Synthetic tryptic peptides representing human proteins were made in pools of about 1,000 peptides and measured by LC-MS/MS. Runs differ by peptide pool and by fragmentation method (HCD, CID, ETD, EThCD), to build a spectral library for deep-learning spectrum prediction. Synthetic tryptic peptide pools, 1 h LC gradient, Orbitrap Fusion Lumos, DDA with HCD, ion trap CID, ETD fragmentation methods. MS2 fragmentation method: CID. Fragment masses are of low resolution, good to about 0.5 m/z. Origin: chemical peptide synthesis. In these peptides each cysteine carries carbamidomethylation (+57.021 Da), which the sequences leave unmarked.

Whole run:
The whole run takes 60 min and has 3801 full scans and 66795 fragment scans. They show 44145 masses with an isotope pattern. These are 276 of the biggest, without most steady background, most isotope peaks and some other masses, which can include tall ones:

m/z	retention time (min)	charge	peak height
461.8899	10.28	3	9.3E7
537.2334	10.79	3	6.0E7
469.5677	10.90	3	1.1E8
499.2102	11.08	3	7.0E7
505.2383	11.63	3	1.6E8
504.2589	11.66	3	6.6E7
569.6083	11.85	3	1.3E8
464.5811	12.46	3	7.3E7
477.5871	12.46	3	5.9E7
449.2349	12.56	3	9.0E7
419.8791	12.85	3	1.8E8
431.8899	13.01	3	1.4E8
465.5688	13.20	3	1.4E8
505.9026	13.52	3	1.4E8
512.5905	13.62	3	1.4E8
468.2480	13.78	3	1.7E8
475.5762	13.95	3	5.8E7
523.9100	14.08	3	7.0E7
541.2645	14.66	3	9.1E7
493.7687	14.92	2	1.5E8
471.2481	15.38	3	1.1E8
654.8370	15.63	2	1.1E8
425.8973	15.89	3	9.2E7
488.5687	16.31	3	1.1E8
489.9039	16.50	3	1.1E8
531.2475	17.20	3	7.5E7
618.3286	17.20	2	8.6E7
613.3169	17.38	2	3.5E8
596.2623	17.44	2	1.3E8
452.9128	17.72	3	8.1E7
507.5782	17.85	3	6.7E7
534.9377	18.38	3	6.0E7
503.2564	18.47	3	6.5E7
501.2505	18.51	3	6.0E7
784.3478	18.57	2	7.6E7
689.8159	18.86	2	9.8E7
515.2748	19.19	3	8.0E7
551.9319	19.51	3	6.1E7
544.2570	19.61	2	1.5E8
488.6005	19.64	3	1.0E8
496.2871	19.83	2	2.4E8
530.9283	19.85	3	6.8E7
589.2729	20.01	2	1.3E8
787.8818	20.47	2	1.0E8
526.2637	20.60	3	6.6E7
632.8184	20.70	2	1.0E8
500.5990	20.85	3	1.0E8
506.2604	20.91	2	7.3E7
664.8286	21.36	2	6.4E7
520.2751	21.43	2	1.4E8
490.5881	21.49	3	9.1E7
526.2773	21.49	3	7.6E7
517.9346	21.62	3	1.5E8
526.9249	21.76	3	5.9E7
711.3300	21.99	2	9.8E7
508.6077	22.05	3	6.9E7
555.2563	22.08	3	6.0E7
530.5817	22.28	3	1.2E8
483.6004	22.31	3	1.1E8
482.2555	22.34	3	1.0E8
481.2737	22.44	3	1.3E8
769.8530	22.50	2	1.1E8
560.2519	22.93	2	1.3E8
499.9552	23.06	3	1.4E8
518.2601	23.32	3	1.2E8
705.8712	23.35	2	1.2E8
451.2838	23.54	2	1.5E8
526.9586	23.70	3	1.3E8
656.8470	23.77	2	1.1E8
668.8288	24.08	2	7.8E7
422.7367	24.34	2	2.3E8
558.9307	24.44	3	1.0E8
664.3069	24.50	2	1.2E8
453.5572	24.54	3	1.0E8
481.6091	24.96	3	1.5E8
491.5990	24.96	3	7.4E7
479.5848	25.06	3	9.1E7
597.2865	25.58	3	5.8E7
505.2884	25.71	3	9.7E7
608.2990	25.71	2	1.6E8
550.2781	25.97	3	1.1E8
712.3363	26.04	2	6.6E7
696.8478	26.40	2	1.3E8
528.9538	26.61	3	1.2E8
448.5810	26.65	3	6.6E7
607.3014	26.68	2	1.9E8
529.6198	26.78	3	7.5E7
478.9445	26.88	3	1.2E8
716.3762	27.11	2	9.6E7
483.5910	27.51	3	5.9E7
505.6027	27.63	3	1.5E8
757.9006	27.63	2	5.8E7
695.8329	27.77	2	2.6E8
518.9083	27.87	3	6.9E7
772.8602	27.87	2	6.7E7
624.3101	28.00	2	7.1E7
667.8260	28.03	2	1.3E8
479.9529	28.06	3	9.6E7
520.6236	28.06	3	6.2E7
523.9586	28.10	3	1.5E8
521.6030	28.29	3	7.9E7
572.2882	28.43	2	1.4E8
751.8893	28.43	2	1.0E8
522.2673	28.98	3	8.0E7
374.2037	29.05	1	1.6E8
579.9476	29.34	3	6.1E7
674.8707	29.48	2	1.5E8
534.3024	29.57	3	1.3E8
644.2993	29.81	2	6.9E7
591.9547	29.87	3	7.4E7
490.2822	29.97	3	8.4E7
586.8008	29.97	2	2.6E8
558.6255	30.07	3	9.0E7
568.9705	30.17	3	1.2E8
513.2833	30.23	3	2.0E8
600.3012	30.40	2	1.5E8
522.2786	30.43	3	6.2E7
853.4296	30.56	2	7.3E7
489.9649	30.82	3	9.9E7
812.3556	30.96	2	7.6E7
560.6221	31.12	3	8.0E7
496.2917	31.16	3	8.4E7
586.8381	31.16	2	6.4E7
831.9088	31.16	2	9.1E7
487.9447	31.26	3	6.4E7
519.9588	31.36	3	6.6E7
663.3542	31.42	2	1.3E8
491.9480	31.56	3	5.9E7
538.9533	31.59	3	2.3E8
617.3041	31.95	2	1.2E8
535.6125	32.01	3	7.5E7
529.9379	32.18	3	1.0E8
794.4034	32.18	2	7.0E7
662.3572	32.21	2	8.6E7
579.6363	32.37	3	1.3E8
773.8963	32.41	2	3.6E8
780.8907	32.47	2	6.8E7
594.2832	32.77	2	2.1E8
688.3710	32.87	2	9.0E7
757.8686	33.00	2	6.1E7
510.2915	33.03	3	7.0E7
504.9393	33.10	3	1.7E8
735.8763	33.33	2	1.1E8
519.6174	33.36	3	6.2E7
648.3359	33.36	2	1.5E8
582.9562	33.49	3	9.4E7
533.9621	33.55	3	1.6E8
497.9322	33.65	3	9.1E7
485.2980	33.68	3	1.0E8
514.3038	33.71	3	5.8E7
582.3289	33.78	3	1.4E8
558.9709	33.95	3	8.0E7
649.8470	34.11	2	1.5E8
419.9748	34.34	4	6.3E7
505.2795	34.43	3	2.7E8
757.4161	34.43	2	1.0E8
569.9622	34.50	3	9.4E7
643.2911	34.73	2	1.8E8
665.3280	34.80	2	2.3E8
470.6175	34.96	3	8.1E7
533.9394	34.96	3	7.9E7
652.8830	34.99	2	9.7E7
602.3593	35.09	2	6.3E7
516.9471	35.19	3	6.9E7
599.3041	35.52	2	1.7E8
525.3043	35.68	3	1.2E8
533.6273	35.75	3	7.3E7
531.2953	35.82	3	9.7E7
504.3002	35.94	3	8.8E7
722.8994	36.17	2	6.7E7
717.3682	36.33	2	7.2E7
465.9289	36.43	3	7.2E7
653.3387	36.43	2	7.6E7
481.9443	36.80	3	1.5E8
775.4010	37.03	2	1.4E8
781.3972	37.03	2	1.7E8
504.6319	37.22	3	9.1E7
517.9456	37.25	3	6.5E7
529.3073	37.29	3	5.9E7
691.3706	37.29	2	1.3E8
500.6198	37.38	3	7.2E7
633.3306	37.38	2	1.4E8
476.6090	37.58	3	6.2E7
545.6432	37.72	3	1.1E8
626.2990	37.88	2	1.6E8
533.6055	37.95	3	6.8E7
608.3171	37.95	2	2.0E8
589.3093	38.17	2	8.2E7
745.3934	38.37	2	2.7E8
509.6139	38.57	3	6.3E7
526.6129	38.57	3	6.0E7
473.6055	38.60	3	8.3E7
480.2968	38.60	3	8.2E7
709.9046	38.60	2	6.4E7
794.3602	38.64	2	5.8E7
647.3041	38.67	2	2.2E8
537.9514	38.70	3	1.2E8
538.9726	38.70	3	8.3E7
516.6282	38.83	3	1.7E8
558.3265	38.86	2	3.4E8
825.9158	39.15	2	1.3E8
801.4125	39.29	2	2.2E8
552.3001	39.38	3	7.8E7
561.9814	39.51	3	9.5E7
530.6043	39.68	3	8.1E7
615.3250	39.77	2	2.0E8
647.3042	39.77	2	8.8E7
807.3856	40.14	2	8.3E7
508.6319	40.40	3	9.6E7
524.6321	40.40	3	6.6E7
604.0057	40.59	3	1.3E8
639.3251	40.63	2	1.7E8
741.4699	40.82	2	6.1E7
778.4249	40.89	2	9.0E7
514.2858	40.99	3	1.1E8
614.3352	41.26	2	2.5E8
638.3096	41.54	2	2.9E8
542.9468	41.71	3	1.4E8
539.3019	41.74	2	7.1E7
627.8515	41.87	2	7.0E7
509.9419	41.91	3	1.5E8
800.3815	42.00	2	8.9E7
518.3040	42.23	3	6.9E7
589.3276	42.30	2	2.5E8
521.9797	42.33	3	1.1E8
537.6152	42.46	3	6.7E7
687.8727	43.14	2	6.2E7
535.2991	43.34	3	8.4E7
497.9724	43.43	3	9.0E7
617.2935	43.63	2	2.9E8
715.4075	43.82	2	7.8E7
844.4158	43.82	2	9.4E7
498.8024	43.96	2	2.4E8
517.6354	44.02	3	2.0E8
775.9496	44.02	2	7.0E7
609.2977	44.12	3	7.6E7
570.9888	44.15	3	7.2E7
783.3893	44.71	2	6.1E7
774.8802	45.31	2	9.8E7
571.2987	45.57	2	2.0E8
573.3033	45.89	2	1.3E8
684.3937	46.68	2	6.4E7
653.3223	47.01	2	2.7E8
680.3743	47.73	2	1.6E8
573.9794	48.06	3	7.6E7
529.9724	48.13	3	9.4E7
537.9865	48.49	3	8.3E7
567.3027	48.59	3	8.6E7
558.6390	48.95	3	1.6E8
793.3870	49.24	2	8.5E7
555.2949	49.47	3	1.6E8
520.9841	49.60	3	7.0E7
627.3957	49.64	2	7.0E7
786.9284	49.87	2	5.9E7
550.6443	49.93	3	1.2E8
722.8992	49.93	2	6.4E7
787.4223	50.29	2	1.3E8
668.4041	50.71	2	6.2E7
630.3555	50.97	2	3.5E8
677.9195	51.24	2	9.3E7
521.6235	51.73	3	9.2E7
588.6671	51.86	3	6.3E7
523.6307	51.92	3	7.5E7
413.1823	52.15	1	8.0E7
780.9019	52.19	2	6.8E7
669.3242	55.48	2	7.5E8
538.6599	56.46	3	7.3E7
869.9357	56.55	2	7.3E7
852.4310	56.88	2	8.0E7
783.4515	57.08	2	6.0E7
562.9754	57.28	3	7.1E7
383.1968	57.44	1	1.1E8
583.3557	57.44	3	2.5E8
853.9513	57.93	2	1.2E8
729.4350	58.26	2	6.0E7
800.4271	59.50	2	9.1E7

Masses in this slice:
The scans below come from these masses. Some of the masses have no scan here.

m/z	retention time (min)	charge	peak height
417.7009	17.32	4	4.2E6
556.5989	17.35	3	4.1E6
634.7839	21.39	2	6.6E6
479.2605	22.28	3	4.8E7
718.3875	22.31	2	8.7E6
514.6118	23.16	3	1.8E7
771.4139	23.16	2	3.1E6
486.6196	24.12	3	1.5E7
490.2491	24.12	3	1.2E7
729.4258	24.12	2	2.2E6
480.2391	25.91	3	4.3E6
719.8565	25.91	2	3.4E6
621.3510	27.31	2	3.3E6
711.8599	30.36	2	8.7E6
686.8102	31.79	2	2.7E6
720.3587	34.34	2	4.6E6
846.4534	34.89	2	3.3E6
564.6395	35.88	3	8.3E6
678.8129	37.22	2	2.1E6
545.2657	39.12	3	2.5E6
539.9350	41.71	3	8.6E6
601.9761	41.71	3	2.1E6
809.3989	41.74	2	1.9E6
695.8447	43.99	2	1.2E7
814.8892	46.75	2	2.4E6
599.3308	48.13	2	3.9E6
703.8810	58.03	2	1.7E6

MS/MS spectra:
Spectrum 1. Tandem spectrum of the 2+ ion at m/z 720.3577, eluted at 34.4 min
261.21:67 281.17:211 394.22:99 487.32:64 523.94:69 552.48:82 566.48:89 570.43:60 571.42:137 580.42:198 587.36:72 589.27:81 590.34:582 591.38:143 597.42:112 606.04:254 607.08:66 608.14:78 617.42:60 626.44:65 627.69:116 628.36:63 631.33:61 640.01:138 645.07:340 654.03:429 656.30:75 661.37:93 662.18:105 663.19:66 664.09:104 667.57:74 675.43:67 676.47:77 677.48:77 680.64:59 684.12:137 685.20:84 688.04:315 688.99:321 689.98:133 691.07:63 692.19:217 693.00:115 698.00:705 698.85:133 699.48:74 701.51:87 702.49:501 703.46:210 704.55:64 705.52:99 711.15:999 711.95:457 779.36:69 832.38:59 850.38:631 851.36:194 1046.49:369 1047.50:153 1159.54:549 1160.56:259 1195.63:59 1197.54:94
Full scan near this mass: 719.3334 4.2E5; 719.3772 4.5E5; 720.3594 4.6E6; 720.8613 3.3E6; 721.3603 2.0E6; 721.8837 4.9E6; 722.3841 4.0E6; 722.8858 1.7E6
Ions assigned:
* 281.17 = y2 +FD
* 394.22 = y3 +I
* 590.34 = y5 +PV
* 661.37 = y6 +A
* 1197.54 = y11
* 664.09 = y12^2 +E
* 692.19 = b6
* 779.36 = b7 +S
* 850.38 = b8 +A
* 1046.49 = b10 +PV
* 1159.54 = b11 +I
* 580.42 = b11^2
* 654.03 = b12^2 +F
* 832.38 = b8-18
* 711.15 = precursor-18^2
* 591.38 = y5 iso1
* 693.00 = b6 iso1
* 851.36 = b8 iso1
* 1047.50 = b10 iso1
* 1160.56 = b11 iso1
Rank 1: IESKSM(+15.99)SAPVIFD [confident]

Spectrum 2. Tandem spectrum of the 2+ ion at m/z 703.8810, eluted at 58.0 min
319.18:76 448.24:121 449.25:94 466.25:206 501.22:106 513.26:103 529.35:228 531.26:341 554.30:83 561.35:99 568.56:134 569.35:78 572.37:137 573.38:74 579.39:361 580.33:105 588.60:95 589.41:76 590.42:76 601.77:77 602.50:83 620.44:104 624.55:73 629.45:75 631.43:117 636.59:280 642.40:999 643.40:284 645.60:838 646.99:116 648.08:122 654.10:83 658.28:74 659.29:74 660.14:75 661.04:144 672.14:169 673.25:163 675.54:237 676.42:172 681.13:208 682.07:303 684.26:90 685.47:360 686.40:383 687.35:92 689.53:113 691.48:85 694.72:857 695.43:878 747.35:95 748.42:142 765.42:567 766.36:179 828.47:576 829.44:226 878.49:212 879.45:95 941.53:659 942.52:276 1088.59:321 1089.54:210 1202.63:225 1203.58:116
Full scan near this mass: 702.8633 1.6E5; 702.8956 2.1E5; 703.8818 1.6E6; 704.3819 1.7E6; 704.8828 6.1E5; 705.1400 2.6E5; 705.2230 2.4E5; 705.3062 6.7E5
Ions assigned:
* 319.18 = y3 +NSV
* 466.25 = y4 +F
* 579.39 = y5 +I
* 765.42 = y7 +GE
* 878.49 = y8 +I
* 529.35 = b5
* 642.40 = b6 +I
* 828.47 = b8 +GE
* 941.53 = b9 +I
* 1088.59 = b10 +F
* 1202.63 = b11 +N
* 601.77 = b11^2
* 645.60 = b12^2 +S
* 448.24 = y4-18
* 561.35 = y5-18
* 747.35 = y7-18
* 748.42 = y7-17
* 624.55 = b6-18
* 694.72 = precursor-18^2
* 580.33 = y5 iso1
* 643.40 = b6 iso1
* 766.36 = y7 iso1
* 829.44 = b8 iso1
* 879.45 = y8 iso1
* 942.52 = b9 iso1
* 1089.54 = b10 iso1
* 1203.58 = b11 iso1
Rank 1: KADTLIGEIFNSV [confident]

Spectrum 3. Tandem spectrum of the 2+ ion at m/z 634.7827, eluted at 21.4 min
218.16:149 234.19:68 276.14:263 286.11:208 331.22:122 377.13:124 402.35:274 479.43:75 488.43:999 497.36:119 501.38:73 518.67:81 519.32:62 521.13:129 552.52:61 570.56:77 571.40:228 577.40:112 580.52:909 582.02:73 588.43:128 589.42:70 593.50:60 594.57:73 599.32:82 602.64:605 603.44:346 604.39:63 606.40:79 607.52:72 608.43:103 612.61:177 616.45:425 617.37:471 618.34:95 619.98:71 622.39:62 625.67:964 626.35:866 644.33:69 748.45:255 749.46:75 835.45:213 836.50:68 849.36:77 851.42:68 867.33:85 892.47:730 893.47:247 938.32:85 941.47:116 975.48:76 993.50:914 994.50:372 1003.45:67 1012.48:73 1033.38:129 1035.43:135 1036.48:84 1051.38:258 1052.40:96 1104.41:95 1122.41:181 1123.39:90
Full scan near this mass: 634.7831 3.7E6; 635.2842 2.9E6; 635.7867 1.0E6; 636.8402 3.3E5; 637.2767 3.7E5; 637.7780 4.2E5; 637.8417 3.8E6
Ions assigned:
* 218.16 = y2 +AK
* 331.22 = y3 +L
* 402.35 = y4 +A
* 501.38 = y5 +V
* 588.43 = y6 +S
* 748.45 = y7 +C
* 835.45 = y8 +S
* 892.47 = y9 +G
* 993.50 = y10 +T
* 497.36 = y10^2
* 577.40 = y11^2 +C
* 276.14 = b2 +DC
* 377.13 = b3 +T
* 521.13 = b5 +GS
* 867.33 = b8 +CSV
* 938.32 = b9 +A
* 1051.38 = b10 +L
* 1122.41 = b11 +A
* 571.40 = y6-17
* 975.48 = y10-18
* 488.43 = y10-18^2
* 849.36 = b8-18
* 1033.38 = b10-18
* 1104.41 = b11-18
* 625.67 = precursor-18^2
* 749.46 = y7 iso1
* 836.50 = y8 iso1
* 893.47 = y9 iso1
* 994.50 = y10 iso1
* 1052.40 = b10 iso1
* 1123.39 = b11 iso1
Rank 1: DCTGSCSVALAK [confident]

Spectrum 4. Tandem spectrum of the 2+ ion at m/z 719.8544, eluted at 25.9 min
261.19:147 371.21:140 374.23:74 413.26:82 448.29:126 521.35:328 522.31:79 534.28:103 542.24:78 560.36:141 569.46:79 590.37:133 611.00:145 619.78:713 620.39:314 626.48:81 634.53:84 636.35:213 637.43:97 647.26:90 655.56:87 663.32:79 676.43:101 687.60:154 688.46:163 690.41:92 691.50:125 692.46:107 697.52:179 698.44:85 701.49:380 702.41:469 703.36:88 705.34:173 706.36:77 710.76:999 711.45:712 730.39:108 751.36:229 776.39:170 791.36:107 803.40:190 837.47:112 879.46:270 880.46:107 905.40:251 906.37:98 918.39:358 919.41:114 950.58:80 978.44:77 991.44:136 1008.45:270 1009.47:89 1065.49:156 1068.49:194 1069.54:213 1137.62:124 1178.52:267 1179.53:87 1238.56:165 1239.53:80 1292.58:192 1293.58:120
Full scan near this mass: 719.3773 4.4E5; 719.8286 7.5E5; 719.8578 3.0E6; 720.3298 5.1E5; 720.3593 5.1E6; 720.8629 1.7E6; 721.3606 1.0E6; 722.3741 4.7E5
Ions assigned:
* 261.19 = y2 +NK
* 374.23 = y3 +I
* 521.35 = y4 +F
* 636.35 = y5 +D
* 751.36 = y6 +D
* 879.46 = y7 +K
* 1008.45 = y8 +E
* 1137.62 = y9 +E
* 569.46 = y9^2
* 1238.56 = y10 +T
* 619.78 = y10^2
* 676.43 = y11^2 +L
* 688.46 = b6
* 803.40 = b7 +D
* 918.39 = b8 +D
* 1065.49 = b9 +F
* 1178.52 = b10 +I
* 1292.58 = b11 +N
* 991.44 = y8-17
* 413.26 = b4-18
* 542.24 = b5-18
* 560.36 = b5 or y9-18^2
* 710.76 = precursor-18^2
* 522.31 = y4 iso1
* 637.43 = y5 iso1
* 880.46 = y7 iso1
* 919.41 = b8 iso1
* 1009.47 = y8 iso1
* 1179.53 = b10 iso1
* 1239.53 = y10 iso1
* 1293.58 = b11 iso1
Rank 1: SLTEEKDDFINK [confident]

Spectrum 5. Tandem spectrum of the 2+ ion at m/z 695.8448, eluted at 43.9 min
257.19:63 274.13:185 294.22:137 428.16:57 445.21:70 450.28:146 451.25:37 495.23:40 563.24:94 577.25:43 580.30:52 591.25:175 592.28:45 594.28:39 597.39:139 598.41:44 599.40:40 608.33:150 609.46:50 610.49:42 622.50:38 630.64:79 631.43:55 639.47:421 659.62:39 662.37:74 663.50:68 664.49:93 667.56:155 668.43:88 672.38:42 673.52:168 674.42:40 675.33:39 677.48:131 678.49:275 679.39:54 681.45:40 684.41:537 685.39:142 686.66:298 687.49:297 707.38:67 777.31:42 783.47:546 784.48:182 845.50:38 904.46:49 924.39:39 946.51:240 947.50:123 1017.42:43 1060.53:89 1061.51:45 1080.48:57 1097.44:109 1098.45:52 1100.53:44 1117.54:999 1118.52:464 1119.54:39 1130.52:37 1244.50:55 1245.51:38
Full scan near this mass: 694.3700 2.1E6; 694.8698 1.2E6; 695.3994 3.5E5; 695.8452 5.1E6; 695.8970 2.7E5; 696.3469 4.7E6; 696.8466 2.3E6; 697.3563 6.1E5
Ions assigned:
* 294.22 = y2 +FK
* 450.28 = y4 +GV
* 597.39 = y5 +F
* 684.41 = y6 +S
* 783.47 = y7 +V
* 946.51 = y8 +Y
* 1060.53 = y9 +N
* 1117.54 = y10 +G
* 639.47 = y11^2 +C
* 274.13 = b2 +LC
* 445.21 = b4 +GN
* 608.33 = b5 +Y
* 707.38 = b6 +V
* 1097.44 = b10
* 1244.50 = b11 +F
* 1100.53 = y10-17
* 428.16 = b4-17
* 591.25 = b5-17
* 777.31 = b7-17
* 924.39 = b8-17
* 1080.48 = b10-17
* 686.66 = precursor-18^2
* 451.25 = y4 iso1
* 592.28 = b5-17 iso1
* 598.41 = y5 iso1
* 609.46 = b5 iso1
* 685.39 = y6 iso1
* 784.48 = y7 iso1
* 947.50 = y8 iso1
* 1061.51 = y9 iso1
* 1098.45 = b10 iso1
* 1118.52 = y10 iso1
* 1245.51 = b11 iso1
Rank 1: LCGNYVSFGVFK [confident]

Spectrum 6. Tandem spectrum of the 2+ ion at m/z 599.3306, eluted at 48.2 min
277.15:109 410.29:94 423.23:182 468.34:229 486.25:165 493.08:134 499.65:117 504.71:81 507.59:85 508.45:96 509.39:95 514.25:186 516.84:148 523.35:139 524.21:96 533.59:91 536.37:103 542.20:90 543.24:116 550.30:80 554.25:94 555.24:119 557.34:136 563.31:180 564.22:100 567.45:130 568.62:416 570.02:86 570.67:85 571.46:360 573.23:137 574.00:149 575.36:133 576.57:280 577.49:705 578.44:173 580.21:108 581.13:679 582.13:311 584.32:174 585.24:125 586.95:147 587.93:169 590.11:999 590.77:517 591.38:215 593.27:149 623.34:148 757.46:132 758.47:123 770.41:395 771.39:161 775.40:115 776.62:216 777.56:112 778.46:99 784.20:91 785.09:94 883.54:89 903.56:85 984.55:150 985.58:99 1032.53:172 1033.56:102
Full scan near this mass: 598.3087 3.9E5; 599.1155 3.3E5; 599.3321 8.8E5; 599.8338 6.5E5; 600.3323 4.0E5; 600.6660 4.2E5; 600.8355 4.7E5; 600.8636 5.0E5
Ions assigned:
* 423.23 = y3 +KEF
* 536.37 = y4 +I
* 623.34 = y5 +S
* 770.41 = y6 +F
* 883.54 = y7 +L
* 984.55 = y8 +T
* 575.36 = b5
* 775.40 = b7 +SI
* 903.56 = b8 +K
* 1032.53 = b9 +E
* 277.15 = y2-18
* 410.29 = b4-18
* 557.34 = b5-18
* 757.46 = b7-18
* 590.11 = precursor-18^2
* 771.39 = y6 iso1
* 985.58 = y8 iso1
* 1033.56 = b9 iso1
Rank 1: VNTLFSIKEF [confident]

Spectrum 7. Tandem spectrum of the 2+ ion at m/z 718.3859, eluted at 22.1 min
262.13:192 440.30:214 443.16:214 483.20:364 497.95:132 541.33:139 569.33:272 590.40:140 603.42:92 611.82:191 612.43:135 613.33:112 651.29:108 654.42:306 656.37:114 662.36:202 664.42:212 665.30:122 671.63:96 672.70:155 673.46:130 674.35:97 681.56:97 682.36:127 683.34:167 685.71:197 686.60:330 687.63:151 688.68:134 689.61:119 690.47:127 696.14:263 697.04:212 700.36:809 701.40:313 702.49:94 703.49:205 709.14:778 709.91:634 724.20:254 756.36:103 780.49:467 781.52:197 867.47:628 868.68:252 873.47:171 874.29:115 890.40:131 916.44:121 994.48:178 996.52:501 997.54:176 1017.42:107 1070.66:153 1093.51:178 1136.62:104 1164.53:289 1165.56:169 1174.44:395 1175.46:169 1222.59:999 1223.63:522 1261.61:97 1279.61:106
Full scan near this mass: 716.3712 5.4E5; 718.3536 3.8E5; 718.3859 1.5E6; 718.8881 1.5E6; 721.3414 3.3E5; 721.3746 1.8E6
Ions assigned:
* 541.33 = y5
* 612.43 = y6 +A
* 683.34 = y7 +A
* 780.49 = y8 +P
* 867.47 = y9 +S
* 996.52 = y10 +E
* 1222.59 = y12 +PE
* 611.82 = y12^2
* 440.30 = b4
* 569.33 = b5 +E
* 656.37 = b6 +S
* 994.48 = b10
* 1093.51 = b11 +V
* 1164.53 = b12 +A
* 1261.61 = b13 +P
* 1136.62 = a12
* 709.14 = precursor-18^2
* 781.52 = y8 iso1
* 997.54 = y10 iso1
* 1165.56 = b12 iso1
* 1223.63 = y12 iso1
Rank 1: GRPEESPAAVVAPR [confident]

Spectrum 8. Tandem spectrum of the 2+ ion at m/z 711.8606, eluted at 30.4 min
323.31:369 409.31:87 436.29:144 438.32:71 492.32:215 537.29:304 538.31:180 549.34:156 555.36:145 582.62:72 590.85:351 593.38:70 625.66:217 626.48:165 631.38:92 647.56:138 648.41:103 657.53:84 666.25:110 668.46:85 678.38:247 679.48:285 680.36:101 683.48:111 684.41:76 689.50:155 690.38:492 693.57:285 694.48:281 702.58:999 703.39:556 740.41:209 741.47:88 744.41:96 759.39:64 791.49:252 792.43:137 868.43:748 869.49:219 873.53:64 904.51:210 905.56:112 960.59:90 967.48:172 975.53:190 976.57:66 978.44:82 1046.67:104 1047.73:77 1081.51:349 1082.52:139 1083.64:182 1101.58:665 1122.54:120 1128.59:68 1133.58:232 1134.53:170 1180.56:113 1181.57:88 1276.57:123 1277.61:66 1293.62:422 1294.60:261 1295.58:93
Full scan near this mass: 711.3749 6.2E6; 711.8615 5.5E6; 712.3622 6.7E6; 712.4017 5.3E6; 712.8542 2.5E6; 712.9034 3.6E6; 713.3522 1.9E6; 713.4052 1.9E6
Ions assigned:
* 409.31 = y3 +YVK
* 740.41 = y6 +DSE
* 868.43 = y7 +Q
* 967.48 = y8 +V
* 1081.51 = y9 +N
* 1180.56 = y10 +V
* 590.85 = y10^2
* 1293.62 = y11 +I
* 647.56 = y11^2
* 555.36 = b5
* 683.48 = b6 +Q
* 1276.57 = b11
* 438.32 = b4-18
* 537.29 = b5-18
* 538.31 = y4 or b5-17
* 702.58 = precursor-18^2
* 741.47 = y6 iso1
* 869.49 = y7 iso1
* 1082.52 = y9 iso1
* 1181.57 = y10 iso1
* 1277.61 = b11 iso1
* 1294.60 = y11 iso1
Rank 1: EIVNVQDSEYVK [confident]

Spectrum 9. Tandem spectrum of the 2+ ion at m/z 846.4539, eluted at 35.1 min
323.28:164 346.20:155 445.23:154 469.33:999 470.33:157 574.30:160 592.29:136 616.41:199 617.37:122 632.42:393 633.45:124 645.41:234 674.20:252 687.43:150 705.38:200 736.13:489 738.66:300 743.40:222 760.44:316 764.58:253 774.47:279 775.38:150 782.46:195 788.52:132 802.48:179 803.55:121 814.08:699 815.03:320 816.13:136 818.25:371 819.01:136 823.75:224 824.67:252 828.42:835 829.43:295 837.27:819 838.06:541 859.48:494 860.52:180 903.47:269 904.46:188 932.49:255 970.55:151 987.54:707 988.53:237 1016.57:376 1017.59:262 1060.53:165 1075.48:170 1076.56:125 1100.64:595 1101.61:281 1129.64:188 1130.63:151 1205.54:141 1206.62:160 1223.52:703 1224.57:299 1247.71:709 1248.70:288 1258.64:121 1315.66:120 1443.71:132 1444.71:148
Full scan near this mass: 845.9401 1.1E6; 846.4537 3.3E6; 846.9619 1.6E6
Ions assigned:
* 469.33 = y4
* 632.42 = y5 +Y
* 760.44 = y6 +Q
* 859.48 = y7 +V
* 987.54 = y8 +Q
* 1100.64 = y9 +L
* 1247.71 = y10 +F
* 738.66 = y12^2 +EV
* 346.20 = b3 +SEE
* 445.23 = b4 +V
* 592.29 = b5 +F
* 705.38 = b6 +L
* 932.49 = b8 +QV
* 1060.53 = b9 +Q
* 1223.52 = b10 +Y
* 743.40 = y6-17
* 970.55 = y8-17
* 574.30 = b5-18
* 687.43 = b6-18
* 1205.54 = b10-18
* 1206.62 = b10-17
* 837.27 = precursor-18^2
* 470.33 = y4 iso1
* 633.45 = y5 iso1
* 860.52 = y7 iso1
* 988.53 = y8 iso1
* 1101.61 = y9 iso1
* 1224.57 = b10 iso1
* 1248.70 = y10 iso1
Rank 1: SEEVFLQVQYPPKK [confident]

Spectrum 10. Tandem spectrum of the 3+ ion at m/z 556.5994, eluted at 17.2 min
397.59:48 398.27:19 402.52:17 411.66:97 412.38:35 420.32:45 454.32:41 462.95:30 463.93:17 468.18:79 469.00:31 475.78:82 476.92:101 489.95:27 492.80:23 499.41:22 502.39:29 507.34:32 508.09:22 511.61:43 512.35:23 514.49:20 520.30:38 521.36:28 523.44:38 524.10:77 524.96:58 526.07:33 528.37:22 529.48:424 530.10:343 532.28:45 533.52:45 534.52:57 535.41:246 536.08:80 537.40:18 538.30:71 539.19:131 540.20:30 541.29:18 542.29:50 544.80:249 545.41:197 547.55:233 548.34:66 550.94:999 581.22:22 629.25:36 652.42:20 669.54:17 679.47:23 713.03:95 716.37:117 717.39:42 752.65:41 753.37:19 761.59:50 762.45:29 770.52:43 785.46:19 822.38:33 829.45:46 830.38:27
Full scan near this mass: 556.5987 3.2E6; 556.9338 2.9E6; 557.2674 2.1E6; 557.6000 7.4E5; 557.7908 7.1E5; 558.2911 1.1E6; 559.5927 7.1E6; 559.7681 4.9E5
Ions assigned:
* 542.29 = y4
* 629.25 = y5 +S
* 716.37 = y6 +S
* 829.45 = y7 +L
* 713.03 = y12^2
* 475.78 = y12^3
* 476.92 = b8^2
* 411.66 = b7-17^2 or b7-18^2
* 550.94 = precursor-18^3
* 717.39 = y6 iso1
* 830.38 = y7 iso1
Rank 1: QDSQRSHLSSFTM(+15.99)K [confident]

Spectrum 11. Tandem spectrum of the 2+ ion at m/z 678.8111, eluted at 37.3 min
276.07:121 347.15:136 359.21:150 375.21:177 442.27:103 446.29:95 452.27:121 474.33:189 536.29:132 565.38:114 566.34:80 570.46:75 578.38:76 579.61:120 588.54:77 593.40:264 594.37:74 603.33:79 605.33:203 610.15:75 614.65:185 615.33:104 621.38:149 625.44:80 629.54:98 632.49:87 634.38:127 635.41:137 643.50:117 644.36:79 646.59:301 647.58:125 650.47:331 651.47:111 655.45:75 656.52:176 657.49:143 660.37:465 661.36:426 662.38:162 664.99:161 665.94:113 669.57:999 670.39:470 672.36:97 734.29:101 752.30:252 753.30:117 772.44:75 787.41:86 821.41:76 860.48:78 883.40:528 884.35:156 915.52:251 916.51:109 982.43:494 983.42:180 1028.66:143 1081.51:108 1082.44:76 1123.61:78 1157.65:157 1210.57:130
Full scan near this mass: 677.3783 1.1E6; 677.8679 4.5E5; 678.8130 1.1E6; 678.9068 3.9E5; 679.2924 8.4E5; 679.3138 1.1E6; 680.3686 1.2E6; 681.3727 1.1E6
Ions assigned:
* 536.29 = y4
* 752.30 = y6 +SE
* 883.40 = y7 +M
* 442.27 = y7^2
* 982.43 = y8 +V
* 643.50 = y11^2 +GFV
* 375.21 = b4
* 474.33 = b5 +V
* 605.33 = b6 +M
* 821.41 = b8 +SE
* 734.29 = y6-18
* 347.15 = a4
* 446.29 = a5
* 276.07 = y2 or b3
* 1081.51 = y9 or b10
* 1210.57 = b11 or y10-18
* 669.57 = precursor-18^2
* 753.30 = y6 iso1
* 884.35 = y7 iso1
* 983.42 = y8 iso1
Rank 1: AGFVVMSEEMEK [confident]

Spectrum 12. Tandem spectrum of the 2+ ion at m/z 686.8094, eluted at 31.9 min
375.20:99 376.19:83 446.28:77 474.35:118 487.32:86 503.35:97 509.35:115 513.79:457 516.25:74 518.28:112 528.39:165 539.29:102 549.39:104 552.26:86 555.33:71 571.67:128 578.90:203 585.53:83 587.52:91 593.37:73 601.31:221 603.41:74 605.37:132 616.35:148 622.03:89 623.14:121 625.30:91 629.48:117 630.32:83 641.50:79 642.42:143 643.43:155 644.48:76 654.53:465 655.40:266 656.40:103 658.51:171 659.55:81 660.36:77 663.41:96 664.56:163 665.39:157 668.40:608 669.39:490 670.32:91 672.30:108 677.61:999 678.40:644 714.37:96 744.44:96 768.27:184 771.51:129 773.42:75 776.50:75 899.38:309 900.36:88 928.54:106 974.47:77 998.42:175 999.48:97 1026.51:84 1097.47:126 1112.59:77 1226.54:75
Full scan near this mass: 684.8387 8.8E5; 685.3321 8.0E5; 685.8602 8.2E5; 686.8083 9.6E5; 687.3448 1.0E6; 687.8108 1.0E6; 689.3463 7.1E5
Relative to scan 11, the neutral mass is about 16.00 Da heavier. The peaks in common include scan 11's b4, b5 and b6. Shifted by that mass: that scan's y4 to 552.26, y6 to 768.27, y7 to 899.38, y8 to 998.42.
Ions assigned:
* 552.26 = y4
* 768.27 = y6 +SE
* 899.38 = y7 +M
* 998.42 = y8 +V
* 549.39 = y9^2 +V
* 375.20 = b4
* 474.35 = b5 +V
* 605.37 = b6 +M
* 446.28 = a5
* 1097.47 = y9 or b10
* 677.61 = precursor-18^2
* 900.36 = y7 iso1
* 999.48 = y8 iso1
Rank 1: AGFVVMSEEM(+15.99)EK [confident]

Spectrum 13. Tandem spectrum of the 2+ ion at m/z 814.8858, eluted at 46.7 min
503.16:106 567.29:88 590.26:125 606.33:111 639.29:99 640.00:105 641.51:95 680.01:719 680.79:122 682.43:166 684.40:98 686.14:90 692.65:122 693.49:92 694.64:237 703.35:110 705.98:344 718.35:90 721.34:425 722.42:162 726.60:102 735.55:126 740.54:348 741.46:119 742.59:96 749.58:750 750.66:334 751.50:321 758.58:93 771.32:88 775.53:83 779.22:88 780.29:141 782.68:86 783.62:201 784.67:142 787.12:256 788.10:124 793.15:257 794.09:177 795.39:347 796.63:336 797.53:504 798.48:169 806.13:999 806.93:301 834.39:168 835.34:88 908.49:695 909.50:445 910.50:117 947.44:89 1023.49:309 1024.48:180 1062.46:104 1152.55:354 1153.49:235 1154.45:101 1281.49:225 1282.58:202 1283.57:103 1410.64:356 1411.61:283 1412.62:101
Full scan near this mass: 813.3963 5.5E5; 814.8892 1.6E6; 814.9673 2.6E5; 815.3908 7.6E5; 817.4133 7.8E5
Ions assigned:
* 606.33 = y5
* 721.34 = y6 +D
* 834.39 = y7 +L
* 947.44 = y8 +L
* 1062.46 = y9 +D
* 567.29 = b4
* 682.43 = b5 +D
* 795.39 = b6 +L
* 908.49 = b7 +L
* 1023.49 = b8 +D
* 1152.55 = b9 +E
* 1281.49 = b10 +E
* 1410.64 = b11 +E
* 705.98 = b11^2
* 749.58 = b12^2 +S
* 806.13 = precursor-18^2
* 722.42 = y6 iso1
* 835.34 = y7 iso1
* 909.50 = b7 iso1
* 1024.48 = b8 iso1
* 1153.49 = b9 iso1
* 1282.58 = b10 iso1
* 1411.61 = b11 iso1
Rank 1: KYFQDLLDEEESL [confident]

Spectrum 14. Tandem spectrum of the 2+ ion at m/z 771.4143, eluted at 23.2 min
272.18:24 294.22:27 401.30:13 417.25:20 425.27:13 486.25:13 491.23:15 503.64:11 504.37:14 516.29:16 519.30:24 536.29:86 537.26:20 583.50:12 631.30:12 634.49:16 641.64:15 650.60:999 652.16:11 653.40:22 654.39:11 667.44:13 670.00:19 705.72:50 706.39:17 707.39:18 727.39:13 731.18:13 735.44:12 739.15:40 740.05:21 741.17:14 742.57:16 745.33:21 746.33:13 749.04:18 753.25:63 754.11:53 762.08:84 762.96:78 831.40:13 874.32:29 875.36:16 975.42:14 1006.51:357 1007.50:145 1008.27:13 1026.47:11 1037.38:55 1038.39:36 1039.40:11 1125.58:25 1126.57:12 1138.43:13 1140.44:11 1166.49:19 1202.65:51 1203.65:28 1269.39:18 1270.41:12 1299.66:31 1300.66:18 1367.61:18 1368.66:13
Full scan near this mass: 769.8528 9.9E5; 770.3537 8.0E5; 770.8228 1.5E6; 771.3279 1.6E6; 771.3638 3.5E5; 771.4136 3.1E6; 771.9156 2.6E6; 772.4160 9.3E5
Ions assigned:
* 417.25 = y3 +LER
* 653.40 = y5 +HV
* 1006.51 = y8 +PQQ
* 1202.65 = y10 +PV
* 1299.66 = y11 +P
* 650.60 = y11^2
* 536.29 = b6
* 1125.58 = b11
* 519.30 = b6-17
* 762.08 = precursor-18^2
* 537.26 = b6 iso1
* 654.39 = y5 iso1
* 1007.50 = y8 iso1
* 1126.57 = b11 iso1
* 1203.65 = y10 iso1
* 1300.66 = y11 iso1
Rank 1: GGQPPVPQQHVLER [confident]

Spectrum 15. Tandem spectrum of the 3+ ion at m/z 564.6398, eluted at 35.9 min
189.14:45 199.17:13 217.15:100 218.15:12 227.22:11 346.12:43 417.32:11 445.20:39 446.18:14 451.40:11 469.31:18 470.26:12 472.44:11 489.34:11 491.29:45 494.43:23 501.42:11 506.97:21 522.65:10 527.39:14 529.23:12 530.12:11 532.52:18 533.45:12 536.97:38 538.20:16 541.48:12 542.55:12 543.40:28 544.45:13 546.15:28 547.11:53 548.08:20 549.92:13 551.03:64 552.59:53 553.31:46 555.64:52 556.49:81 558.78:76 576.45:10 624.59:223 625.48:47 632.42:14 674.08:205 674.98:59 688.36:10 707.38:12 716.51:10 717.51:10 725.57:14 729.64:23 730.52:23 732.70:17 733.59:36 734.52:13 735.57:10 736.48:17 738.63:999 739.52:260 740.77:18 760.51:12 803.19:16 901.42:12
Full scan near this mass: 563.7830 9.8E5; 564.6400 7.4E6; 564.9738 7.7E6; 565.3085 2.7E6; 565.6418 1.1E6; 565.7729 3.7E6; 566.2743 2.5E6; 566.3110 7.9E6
The same neutral mass as scan 9, in a different charge state. Recurring here: scan 9's b3, b4 and y12^2.
Ions assigned:
* 494.43 = y8^2
* 551.03 = y9^2 +L
* 624.59 = y10^2 +F
* 674.08 = y11^2 +V
* 738.63 = y12^2 +E
* 217.15 = b2 +SE
* 346.12 = b3 +E
* 445.20 = b4 +V
* 189.14 = a2
* 558.78 = precursor-18^3
* 446.18 = b4 iso1
Rank 1: SEEVFLQVQYPPKK [confident]

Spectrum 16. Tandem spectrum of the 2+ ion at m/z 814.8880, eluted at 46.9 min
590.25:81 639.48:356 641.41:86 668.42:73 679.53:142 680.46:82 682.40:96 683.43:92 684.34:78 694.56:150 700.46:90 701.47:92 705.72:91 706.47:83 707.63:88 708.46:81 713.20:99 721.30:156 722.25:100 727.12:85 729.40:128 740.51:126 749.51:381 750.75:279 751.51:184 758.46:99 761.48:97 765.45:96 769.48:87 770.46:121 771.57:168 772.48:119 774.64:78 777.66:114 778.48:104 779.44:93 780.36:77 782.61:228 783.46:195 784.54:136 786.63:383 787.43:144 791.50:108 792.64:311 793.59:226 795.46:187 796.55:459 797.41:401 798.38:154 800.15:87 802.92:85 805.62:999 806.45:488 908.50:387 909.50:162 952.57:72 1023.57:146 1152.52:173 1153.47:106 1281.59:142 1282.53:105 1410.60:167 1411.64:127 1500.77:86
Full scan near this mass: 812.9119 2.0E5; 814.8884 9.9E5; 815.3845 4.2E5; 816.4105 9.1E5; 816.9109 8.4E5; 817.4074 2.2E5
The same precursor as scan 13 and at about the same time. The peaks in common include that scan's b6, b7, b8, b9, b10, b11, b12^2 and y6.
Ions assigned:
* 721.30 = y6
* 1500.77 = y12
* 682.40 = b5
* 795.46 = b6 +L
* 908.50 = b7 +L
* 1023.57 = b8 +D
* 1152.52 = b9 +E
* 1281.59 = b10 +E
* 1410.60 = b11 +E
* 749.51 = b12^2 +S
* 805.62 = precursor-18^2
* 909.50 = b7 iso1
* 1153.47 = b9 iso1
* 1282.53 = b10 iso1
* 1411.64 = b11 iso1
Rank 1: KYFQDLLDEEESL [confident]

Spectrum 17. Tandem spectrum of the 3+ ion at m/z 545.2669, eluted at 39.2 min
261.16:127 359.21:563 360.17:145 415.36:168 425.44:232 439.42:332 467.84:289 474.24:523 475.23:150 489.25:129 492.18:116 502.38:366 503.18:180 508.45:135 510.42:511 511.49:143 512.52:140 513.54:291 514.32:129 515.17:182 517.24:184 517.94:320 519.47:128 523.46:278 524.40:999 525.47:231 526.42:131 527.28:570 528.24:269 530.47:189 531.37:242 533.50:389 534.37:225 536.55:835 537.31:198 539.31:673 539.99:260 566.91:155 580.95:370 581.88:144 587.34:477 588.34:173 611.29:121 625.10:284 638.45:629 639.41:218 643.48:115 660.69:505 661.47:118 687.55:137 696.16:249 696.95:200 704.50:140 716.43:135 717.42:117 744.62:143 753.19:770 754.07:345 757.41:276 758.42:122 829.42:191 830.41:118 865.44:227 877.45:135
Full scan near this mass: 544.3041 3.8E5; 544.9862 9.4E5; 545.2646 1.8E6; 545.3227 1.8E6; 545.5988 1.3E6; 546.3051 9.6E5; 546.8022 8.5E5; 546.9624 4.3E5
Ions assigned:
* 359.21 = y3 +PSR
* 474.24 = y4 +D
* 587.34 = y5 +L
* 757.41 = y7 +GL
* 877.45 = b7
* 439.42 = b7^2
* 467.84 = b8^2 +G
* 524.40 = b9^2 +L
* 580.95 = b10^2 +L
* 638.45 = b11^2 +D
* 539.31 = precursor-18^3
* 360.17 = y3 iso1
* 475.23 = y4 iso1
* 588.34 = y5 iso1
* 758.42 = y7 iso1
Rank 1: CM(+15.99)YHLGVGLLDPSR [fairly confident]

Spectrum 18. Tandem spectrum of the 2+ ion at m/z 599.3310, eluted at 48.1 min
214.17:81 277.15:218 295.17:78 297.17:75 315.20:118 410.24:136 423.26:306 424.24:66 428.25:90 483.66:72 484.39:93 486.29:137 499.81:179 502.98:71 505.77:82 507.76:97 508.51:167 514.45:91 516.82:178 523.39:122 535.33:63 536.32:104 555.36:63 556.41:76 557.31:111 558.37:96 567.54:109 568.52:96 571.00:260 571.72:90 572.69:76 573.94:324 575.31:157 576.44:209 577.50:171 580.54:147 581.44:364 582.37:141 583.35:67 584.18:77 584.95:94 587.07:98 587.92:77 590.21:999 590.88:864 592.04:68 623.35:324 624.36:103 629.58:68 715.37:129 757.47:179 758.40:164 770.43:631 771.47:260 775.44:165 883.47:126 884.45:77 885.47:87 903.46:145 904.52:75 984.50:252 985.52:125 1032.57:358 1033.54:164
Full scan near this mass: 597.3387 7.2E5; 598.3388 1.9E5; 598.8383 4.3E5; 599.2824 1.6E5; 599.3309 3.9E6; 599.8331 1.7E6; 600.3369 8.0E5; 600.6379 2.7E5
The same precursor as scan 6 and at about the same time. The peaks in common include scan 6's b8, b9, y3, y4, y5, y6, y7 and y8.
Ions assigned:
* 295.17 = y2 +EF
* 423.26 = y3 +K
* 536.32 = y4 +I
* 623.35 = y5 +S
* 770.43 = y6 +F
* 883.47 = y7 +L
* 984.50 = y8 +T
* 214.17 = b2 +VN
* 315.20 = b3 +T
* 428.25 = b4 +L
* 575.31 = b5 +F
* 775.44 = b7 +SI
* 903.46 = b8 +K
* 1032.57 = b9 +E
* 277.15 = y2-18
* 297.17 = b3-18
* 410.24 = b4-18
* 557.31 = b5-18
* 757.47 = b7-18
* 885.47 = b8-18
* 590.21 = precursor-18^2
* 424.24 = y3 iso1
* 624.36 = y5 iso1
* 771.47 = y6 iso1
* 884.45 = y7 iso1
* 904.52 = b8 iso1
* 985.52 = y8 iso1
* 1033.54 = b9 iso1
Rank 1: VNTLFSIKEF [confident]

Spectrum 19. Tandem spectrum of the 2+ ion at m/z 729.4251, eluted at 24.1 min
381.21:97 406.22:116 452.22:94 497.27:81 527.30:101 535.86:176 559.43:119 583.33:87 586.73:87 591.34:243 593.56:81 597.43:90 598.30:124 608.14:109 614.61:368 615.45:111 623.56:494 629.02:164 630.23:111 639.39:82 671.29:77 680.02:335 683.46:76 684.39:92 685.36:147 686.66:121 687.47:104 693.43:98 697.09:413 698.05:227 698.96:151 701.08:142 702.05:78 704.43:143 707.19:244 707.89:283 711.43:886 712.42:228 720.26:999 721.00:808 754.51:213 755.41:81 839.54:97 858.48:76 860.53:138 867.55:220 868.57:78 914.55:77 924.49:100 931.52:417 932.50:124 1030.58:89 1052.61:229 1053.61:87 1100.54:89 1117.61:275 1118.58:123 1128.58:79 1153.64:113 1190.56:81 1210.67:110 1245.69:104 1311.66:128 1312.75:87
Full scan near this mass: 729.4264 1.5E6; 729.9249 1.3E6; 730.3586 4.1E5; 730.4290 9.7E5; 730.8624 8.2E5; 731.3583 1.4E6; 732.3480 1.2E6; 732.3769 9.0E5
Ions assigned:
* 406.22 = y4
* 591.34 = y6 +GQ
* 704.43 = y7 +I
* 860.53 = y8 +R
* 931.52 = y9 +A
* 1030.58 = y10 +V
* 1117.61 = y11 +S
* 559.43 = y11^2
* 1245.69 = y12 +Q
* 623.56 = y12^2
* 680.02 = y13^2 +L
* 527.30 = b5
* 598.30 = b6 +A
* 754.51 = b7 +R
* 867.55 = b8 +I
* 924.49 = b9 +G
* 1052.61 = b10 +Q
* 1153.64 = b11 +T
* 1210.67 = b12 +G
* 1311.66 = b13 +T
* 914.55 = y9-17
* 839.54 = a8
* 720.26 = precursor-18^2
* 755.41 = b7 iso1
* 868.57 = b8 iso1
* 932.50 = y9 iso1
* 1053.61 = b10 iso1
* 1118.58 = y11 iso1
* 1312.75 = b13 iso1
Rank 1: VLQSVARIGQTGTK [confident]

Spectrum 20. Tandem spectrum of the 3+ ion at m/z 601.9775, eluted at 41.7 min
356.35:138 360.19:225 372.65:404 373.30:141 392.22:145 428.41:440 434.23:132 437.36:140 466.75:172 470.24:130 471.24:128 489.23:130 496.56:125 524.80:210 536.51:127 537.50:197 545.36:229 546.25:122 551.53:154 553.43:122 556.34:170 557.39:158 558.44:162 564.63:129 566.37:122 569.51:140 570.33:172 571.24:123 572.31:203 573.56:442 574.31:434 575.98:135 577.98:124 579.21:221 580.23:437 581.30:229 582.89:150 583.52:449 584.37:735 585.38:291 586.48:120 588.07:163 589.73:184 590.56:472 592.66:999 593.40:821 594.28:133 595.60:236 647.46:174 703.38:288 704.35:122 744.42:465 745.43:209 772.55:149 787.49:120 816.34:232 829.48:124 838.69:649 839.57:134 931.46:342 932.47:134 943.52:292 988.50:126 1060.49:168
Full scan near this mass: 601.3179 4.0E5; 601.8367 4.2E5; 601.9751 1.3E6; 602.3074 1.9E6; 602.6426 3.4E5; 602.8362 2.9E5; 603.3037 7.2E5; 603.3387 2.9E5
Ions assigned:
* 590.56 = y4
* 647.46 = y5 +G
* 744.42 = y6 +P
* 437.36 = y7^2 +E
* 988.50 = y8 +D
* 551.53 = y9^2 +L
* 838.69 = y14^2
* 703.38 = b6
* 816.34 = b7 +L
* 931.46 = b8 +D
* 1060.49 = b9 +E
* 579.21 = b10^2 +P
* 572.31 = b5-18 or y4-18
* 829.48 = b14^2 or y14-18^2
* 704.35 = b6 iso1
* 745.43 = y6 iso1
* 932.47 = b8 iso1
Rank 1: KGWMSILDEPGEWKK [confident]

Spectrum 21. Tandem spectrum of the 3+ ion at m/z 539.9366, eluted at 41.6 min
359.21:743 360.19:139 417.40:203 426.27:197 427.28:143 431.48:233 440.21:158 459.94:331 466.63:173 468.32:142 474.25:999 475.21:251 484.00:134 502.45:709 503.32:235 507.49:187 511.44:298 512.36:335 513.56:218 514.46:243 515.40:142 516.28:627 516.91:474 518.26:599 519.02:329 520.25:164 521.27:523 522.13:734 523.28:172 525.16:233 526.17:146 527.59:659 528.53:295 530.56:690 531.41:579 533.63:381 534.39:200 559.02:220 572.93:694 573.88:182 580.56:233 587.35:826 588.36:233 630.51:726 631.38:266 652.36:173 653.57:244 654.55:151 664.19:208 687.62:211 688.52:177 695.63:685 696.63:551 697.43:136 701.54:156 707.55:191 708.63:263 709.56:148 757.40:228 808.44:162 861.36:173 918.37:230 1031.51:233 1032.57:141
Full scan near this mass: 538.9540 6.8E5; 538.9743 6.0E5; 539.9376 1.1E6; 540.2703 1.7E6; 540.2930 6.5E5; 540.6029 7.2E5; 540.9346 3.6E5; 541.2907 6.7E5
Against scan 17, the neutral mass is about 15.99 Da lighter. The peaks in common include scan 17's y3, y4, y5 and y7. Shifted by that mass, divided by the ion's charge: that scan's b7 to 861.36, b7^2 to 431.48, b8^2 to 459.94, b9^2 to 516.28, b10^2 to 572.93.
Ions assigned:
* 359.21 = y3 +PSR
* 474.25 = y4 +D
* 587.35 = y5 +L
* 757.40 = y7 +GL
* 664.19 = y12^2
* 861.36 = b7
* 431.48 = b7^2
* 918.37 = b8 +G
* 459.94 = b8^2
* 1031.51 = b9 +L
* 516.28 = b9^2
* 572.93 = b10^2 +L
* 630.51 = b11^2 +D
* 360.19 = y3 iso1
* 475.21 = y4 iso1
* 588.36 = y5 iso1
* 1032.57 = b9 iso1
Rank 1: CMYHLGVGLLDPSR [fairly confident]

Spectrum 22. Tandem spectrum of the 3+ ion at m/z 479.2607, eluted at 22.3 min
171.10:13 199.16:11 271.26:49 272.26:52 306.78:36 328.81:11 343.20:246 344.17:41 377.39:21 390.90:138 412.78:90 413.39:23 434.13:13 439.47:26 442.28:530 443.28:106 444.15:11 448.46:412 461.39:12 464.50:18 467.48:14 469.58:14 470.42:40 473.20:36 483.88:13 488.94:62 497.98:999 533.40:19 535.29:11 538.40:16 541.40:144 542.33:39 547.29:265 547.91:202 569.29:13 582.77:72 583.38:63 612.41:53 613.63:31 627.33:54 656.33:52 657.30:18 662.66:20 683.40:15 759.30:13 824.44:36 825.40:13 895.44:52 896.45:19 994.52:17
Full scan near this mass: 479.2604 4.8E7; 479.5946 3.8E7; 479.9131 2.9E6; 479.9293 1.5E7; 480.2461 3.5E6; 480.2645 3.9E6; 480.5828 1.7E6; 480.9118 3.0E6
Same neutral mass as scan 7, in a different charge state and at about the same time. Shared peaks include that scan's b6, b10, y5 and y6.
Ions assigned:
* 272.26 = y2 +PR
* 343.20 = y3 +A
* 442.28 = y4 +V
* 541.40 = y5 +V
* 271.26 = y5^2
* 612.41 = y6 +A
* 306.78 = y6^2
* 390.90 = y8^2 +PA
* 656.33 = b6
* 377.39 = b7^2 +P
* 824.44 = b8 +A
* 412.78 = b8^2
* 895.44 = b9 +A
* 448.46 = b9^2
* 994.52 = b10 +V
* 497.98 = b10^2
* 547.29 = b11^2 +V
* 582.77 = b12^2 +A
* 488.94 = b10-18^2
* 443.28 = y4 iso1
* 542.33 = y5 iso1
* 657.30 = b6 iso1
* 825.40 = b8 iso1
* 896.45 = b9 iso1
Rank 1: GRPEESPAAVVAPR [confident]

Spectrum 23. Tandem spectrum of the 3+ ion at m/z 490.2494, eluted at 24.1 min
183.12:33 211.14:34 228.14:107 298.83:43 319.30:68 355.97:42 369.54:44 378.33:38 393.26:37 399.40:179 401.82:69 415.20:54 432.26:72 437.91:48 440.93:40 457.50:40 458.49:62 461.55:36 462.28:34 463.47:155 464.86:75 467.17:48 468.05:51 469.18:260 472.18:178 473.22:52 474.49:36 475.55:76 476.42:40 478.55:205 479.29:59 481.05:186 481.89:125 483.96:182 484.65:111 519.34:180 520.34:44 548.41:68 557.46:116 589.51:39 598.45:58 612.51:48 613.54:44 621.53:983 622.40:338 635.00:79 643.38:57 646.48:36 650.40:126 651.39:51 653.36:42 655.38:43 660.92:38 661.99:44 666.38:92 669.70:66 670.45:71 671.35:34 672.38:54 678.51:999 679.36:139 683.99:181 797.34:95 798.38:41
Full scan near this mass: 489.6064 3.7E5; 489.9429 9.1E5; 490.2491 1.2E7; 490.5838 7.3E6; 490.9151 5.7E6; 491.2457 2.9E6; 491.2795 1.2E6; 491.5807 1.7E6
Ions assigned:
* 319.30 = y3 +ATK
* 432.26 = y4 +I
* 519.34 = y5 +S
* 666.38 = y6 +M(+15.99)
* 797.34 = y7 +M
* 399.40 = y7^2
* 464.86 = y8^2 +M
* 557.46 = y10^2 +QG
* 621.53 = y11^2 +K
* 678.51 = y12^2 +N
* 228.14 = b2 +LN
* 672.38 = b6
* 211.14 = b2-17
* 520.34 = y5 iso1
* 798.38 = y7 iso1
Rank 1: LNKQGMMM(+15.99)SIATK [tentative]; alternatively LNKQGMM(+15.99)MSIATK [tentative]
Localization is not certain.

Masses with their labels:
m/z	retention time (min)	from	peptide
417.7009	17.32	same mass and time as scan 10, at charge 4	QDSQRSHLSSFTM(+15.99)K
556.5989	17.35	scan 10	QDSQRSHLSSFTM(+15.99)K
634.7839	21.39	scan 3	DCTGSCSVALAK
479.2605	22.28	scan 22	GRPEESPAAVVAPR
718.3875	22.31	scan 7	GRPEESPAAVVAPR
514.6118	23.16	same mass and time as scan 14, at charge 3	GGQPPVPQQHVLER
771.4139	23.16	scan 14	GGQPPVPQQHVLER
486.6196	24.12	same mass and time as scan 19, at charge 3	VLQSVARIGQTGTK
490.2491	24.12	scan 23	LNKQGMMM(+15.99)SIATK (site uncertain)
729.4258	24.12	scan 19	VLQSVARIGQTGTK
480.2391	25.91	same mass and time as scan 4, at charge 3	SLTEEKDDFINK
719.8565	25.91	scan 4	SLTEEKDDFINK
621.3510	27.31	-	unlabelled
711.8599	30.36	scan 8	EIVNVQDSEYVK
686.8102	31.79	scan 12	AGFVVMSEEM(+15.99)EK
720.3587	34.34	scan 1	IESKSM(+15.99)SAPVIFD
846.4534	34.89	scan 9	SEEVFLQVQYPPKK
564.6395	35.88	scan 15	SEEVFLQVQYPPKK
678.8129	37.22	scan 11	AGFVVMSEEMEK
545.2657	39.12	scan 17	CM(+15.99)YHLGVGLLDPSR
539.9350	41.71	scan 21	CMYHLGVGLLDPSR
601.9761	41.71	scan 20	KGWMSILDEPGEWKK
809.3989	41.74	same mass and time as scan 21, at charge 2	CMYHLGVGLLDPSR
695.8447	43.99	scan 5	LCGNYVSFGVFK
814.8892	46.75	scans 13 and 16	KYFQDLLDEEESL
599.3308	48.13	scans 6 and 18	VNTLFSIKEF
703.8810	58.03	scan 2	KADTLIGEIFNSV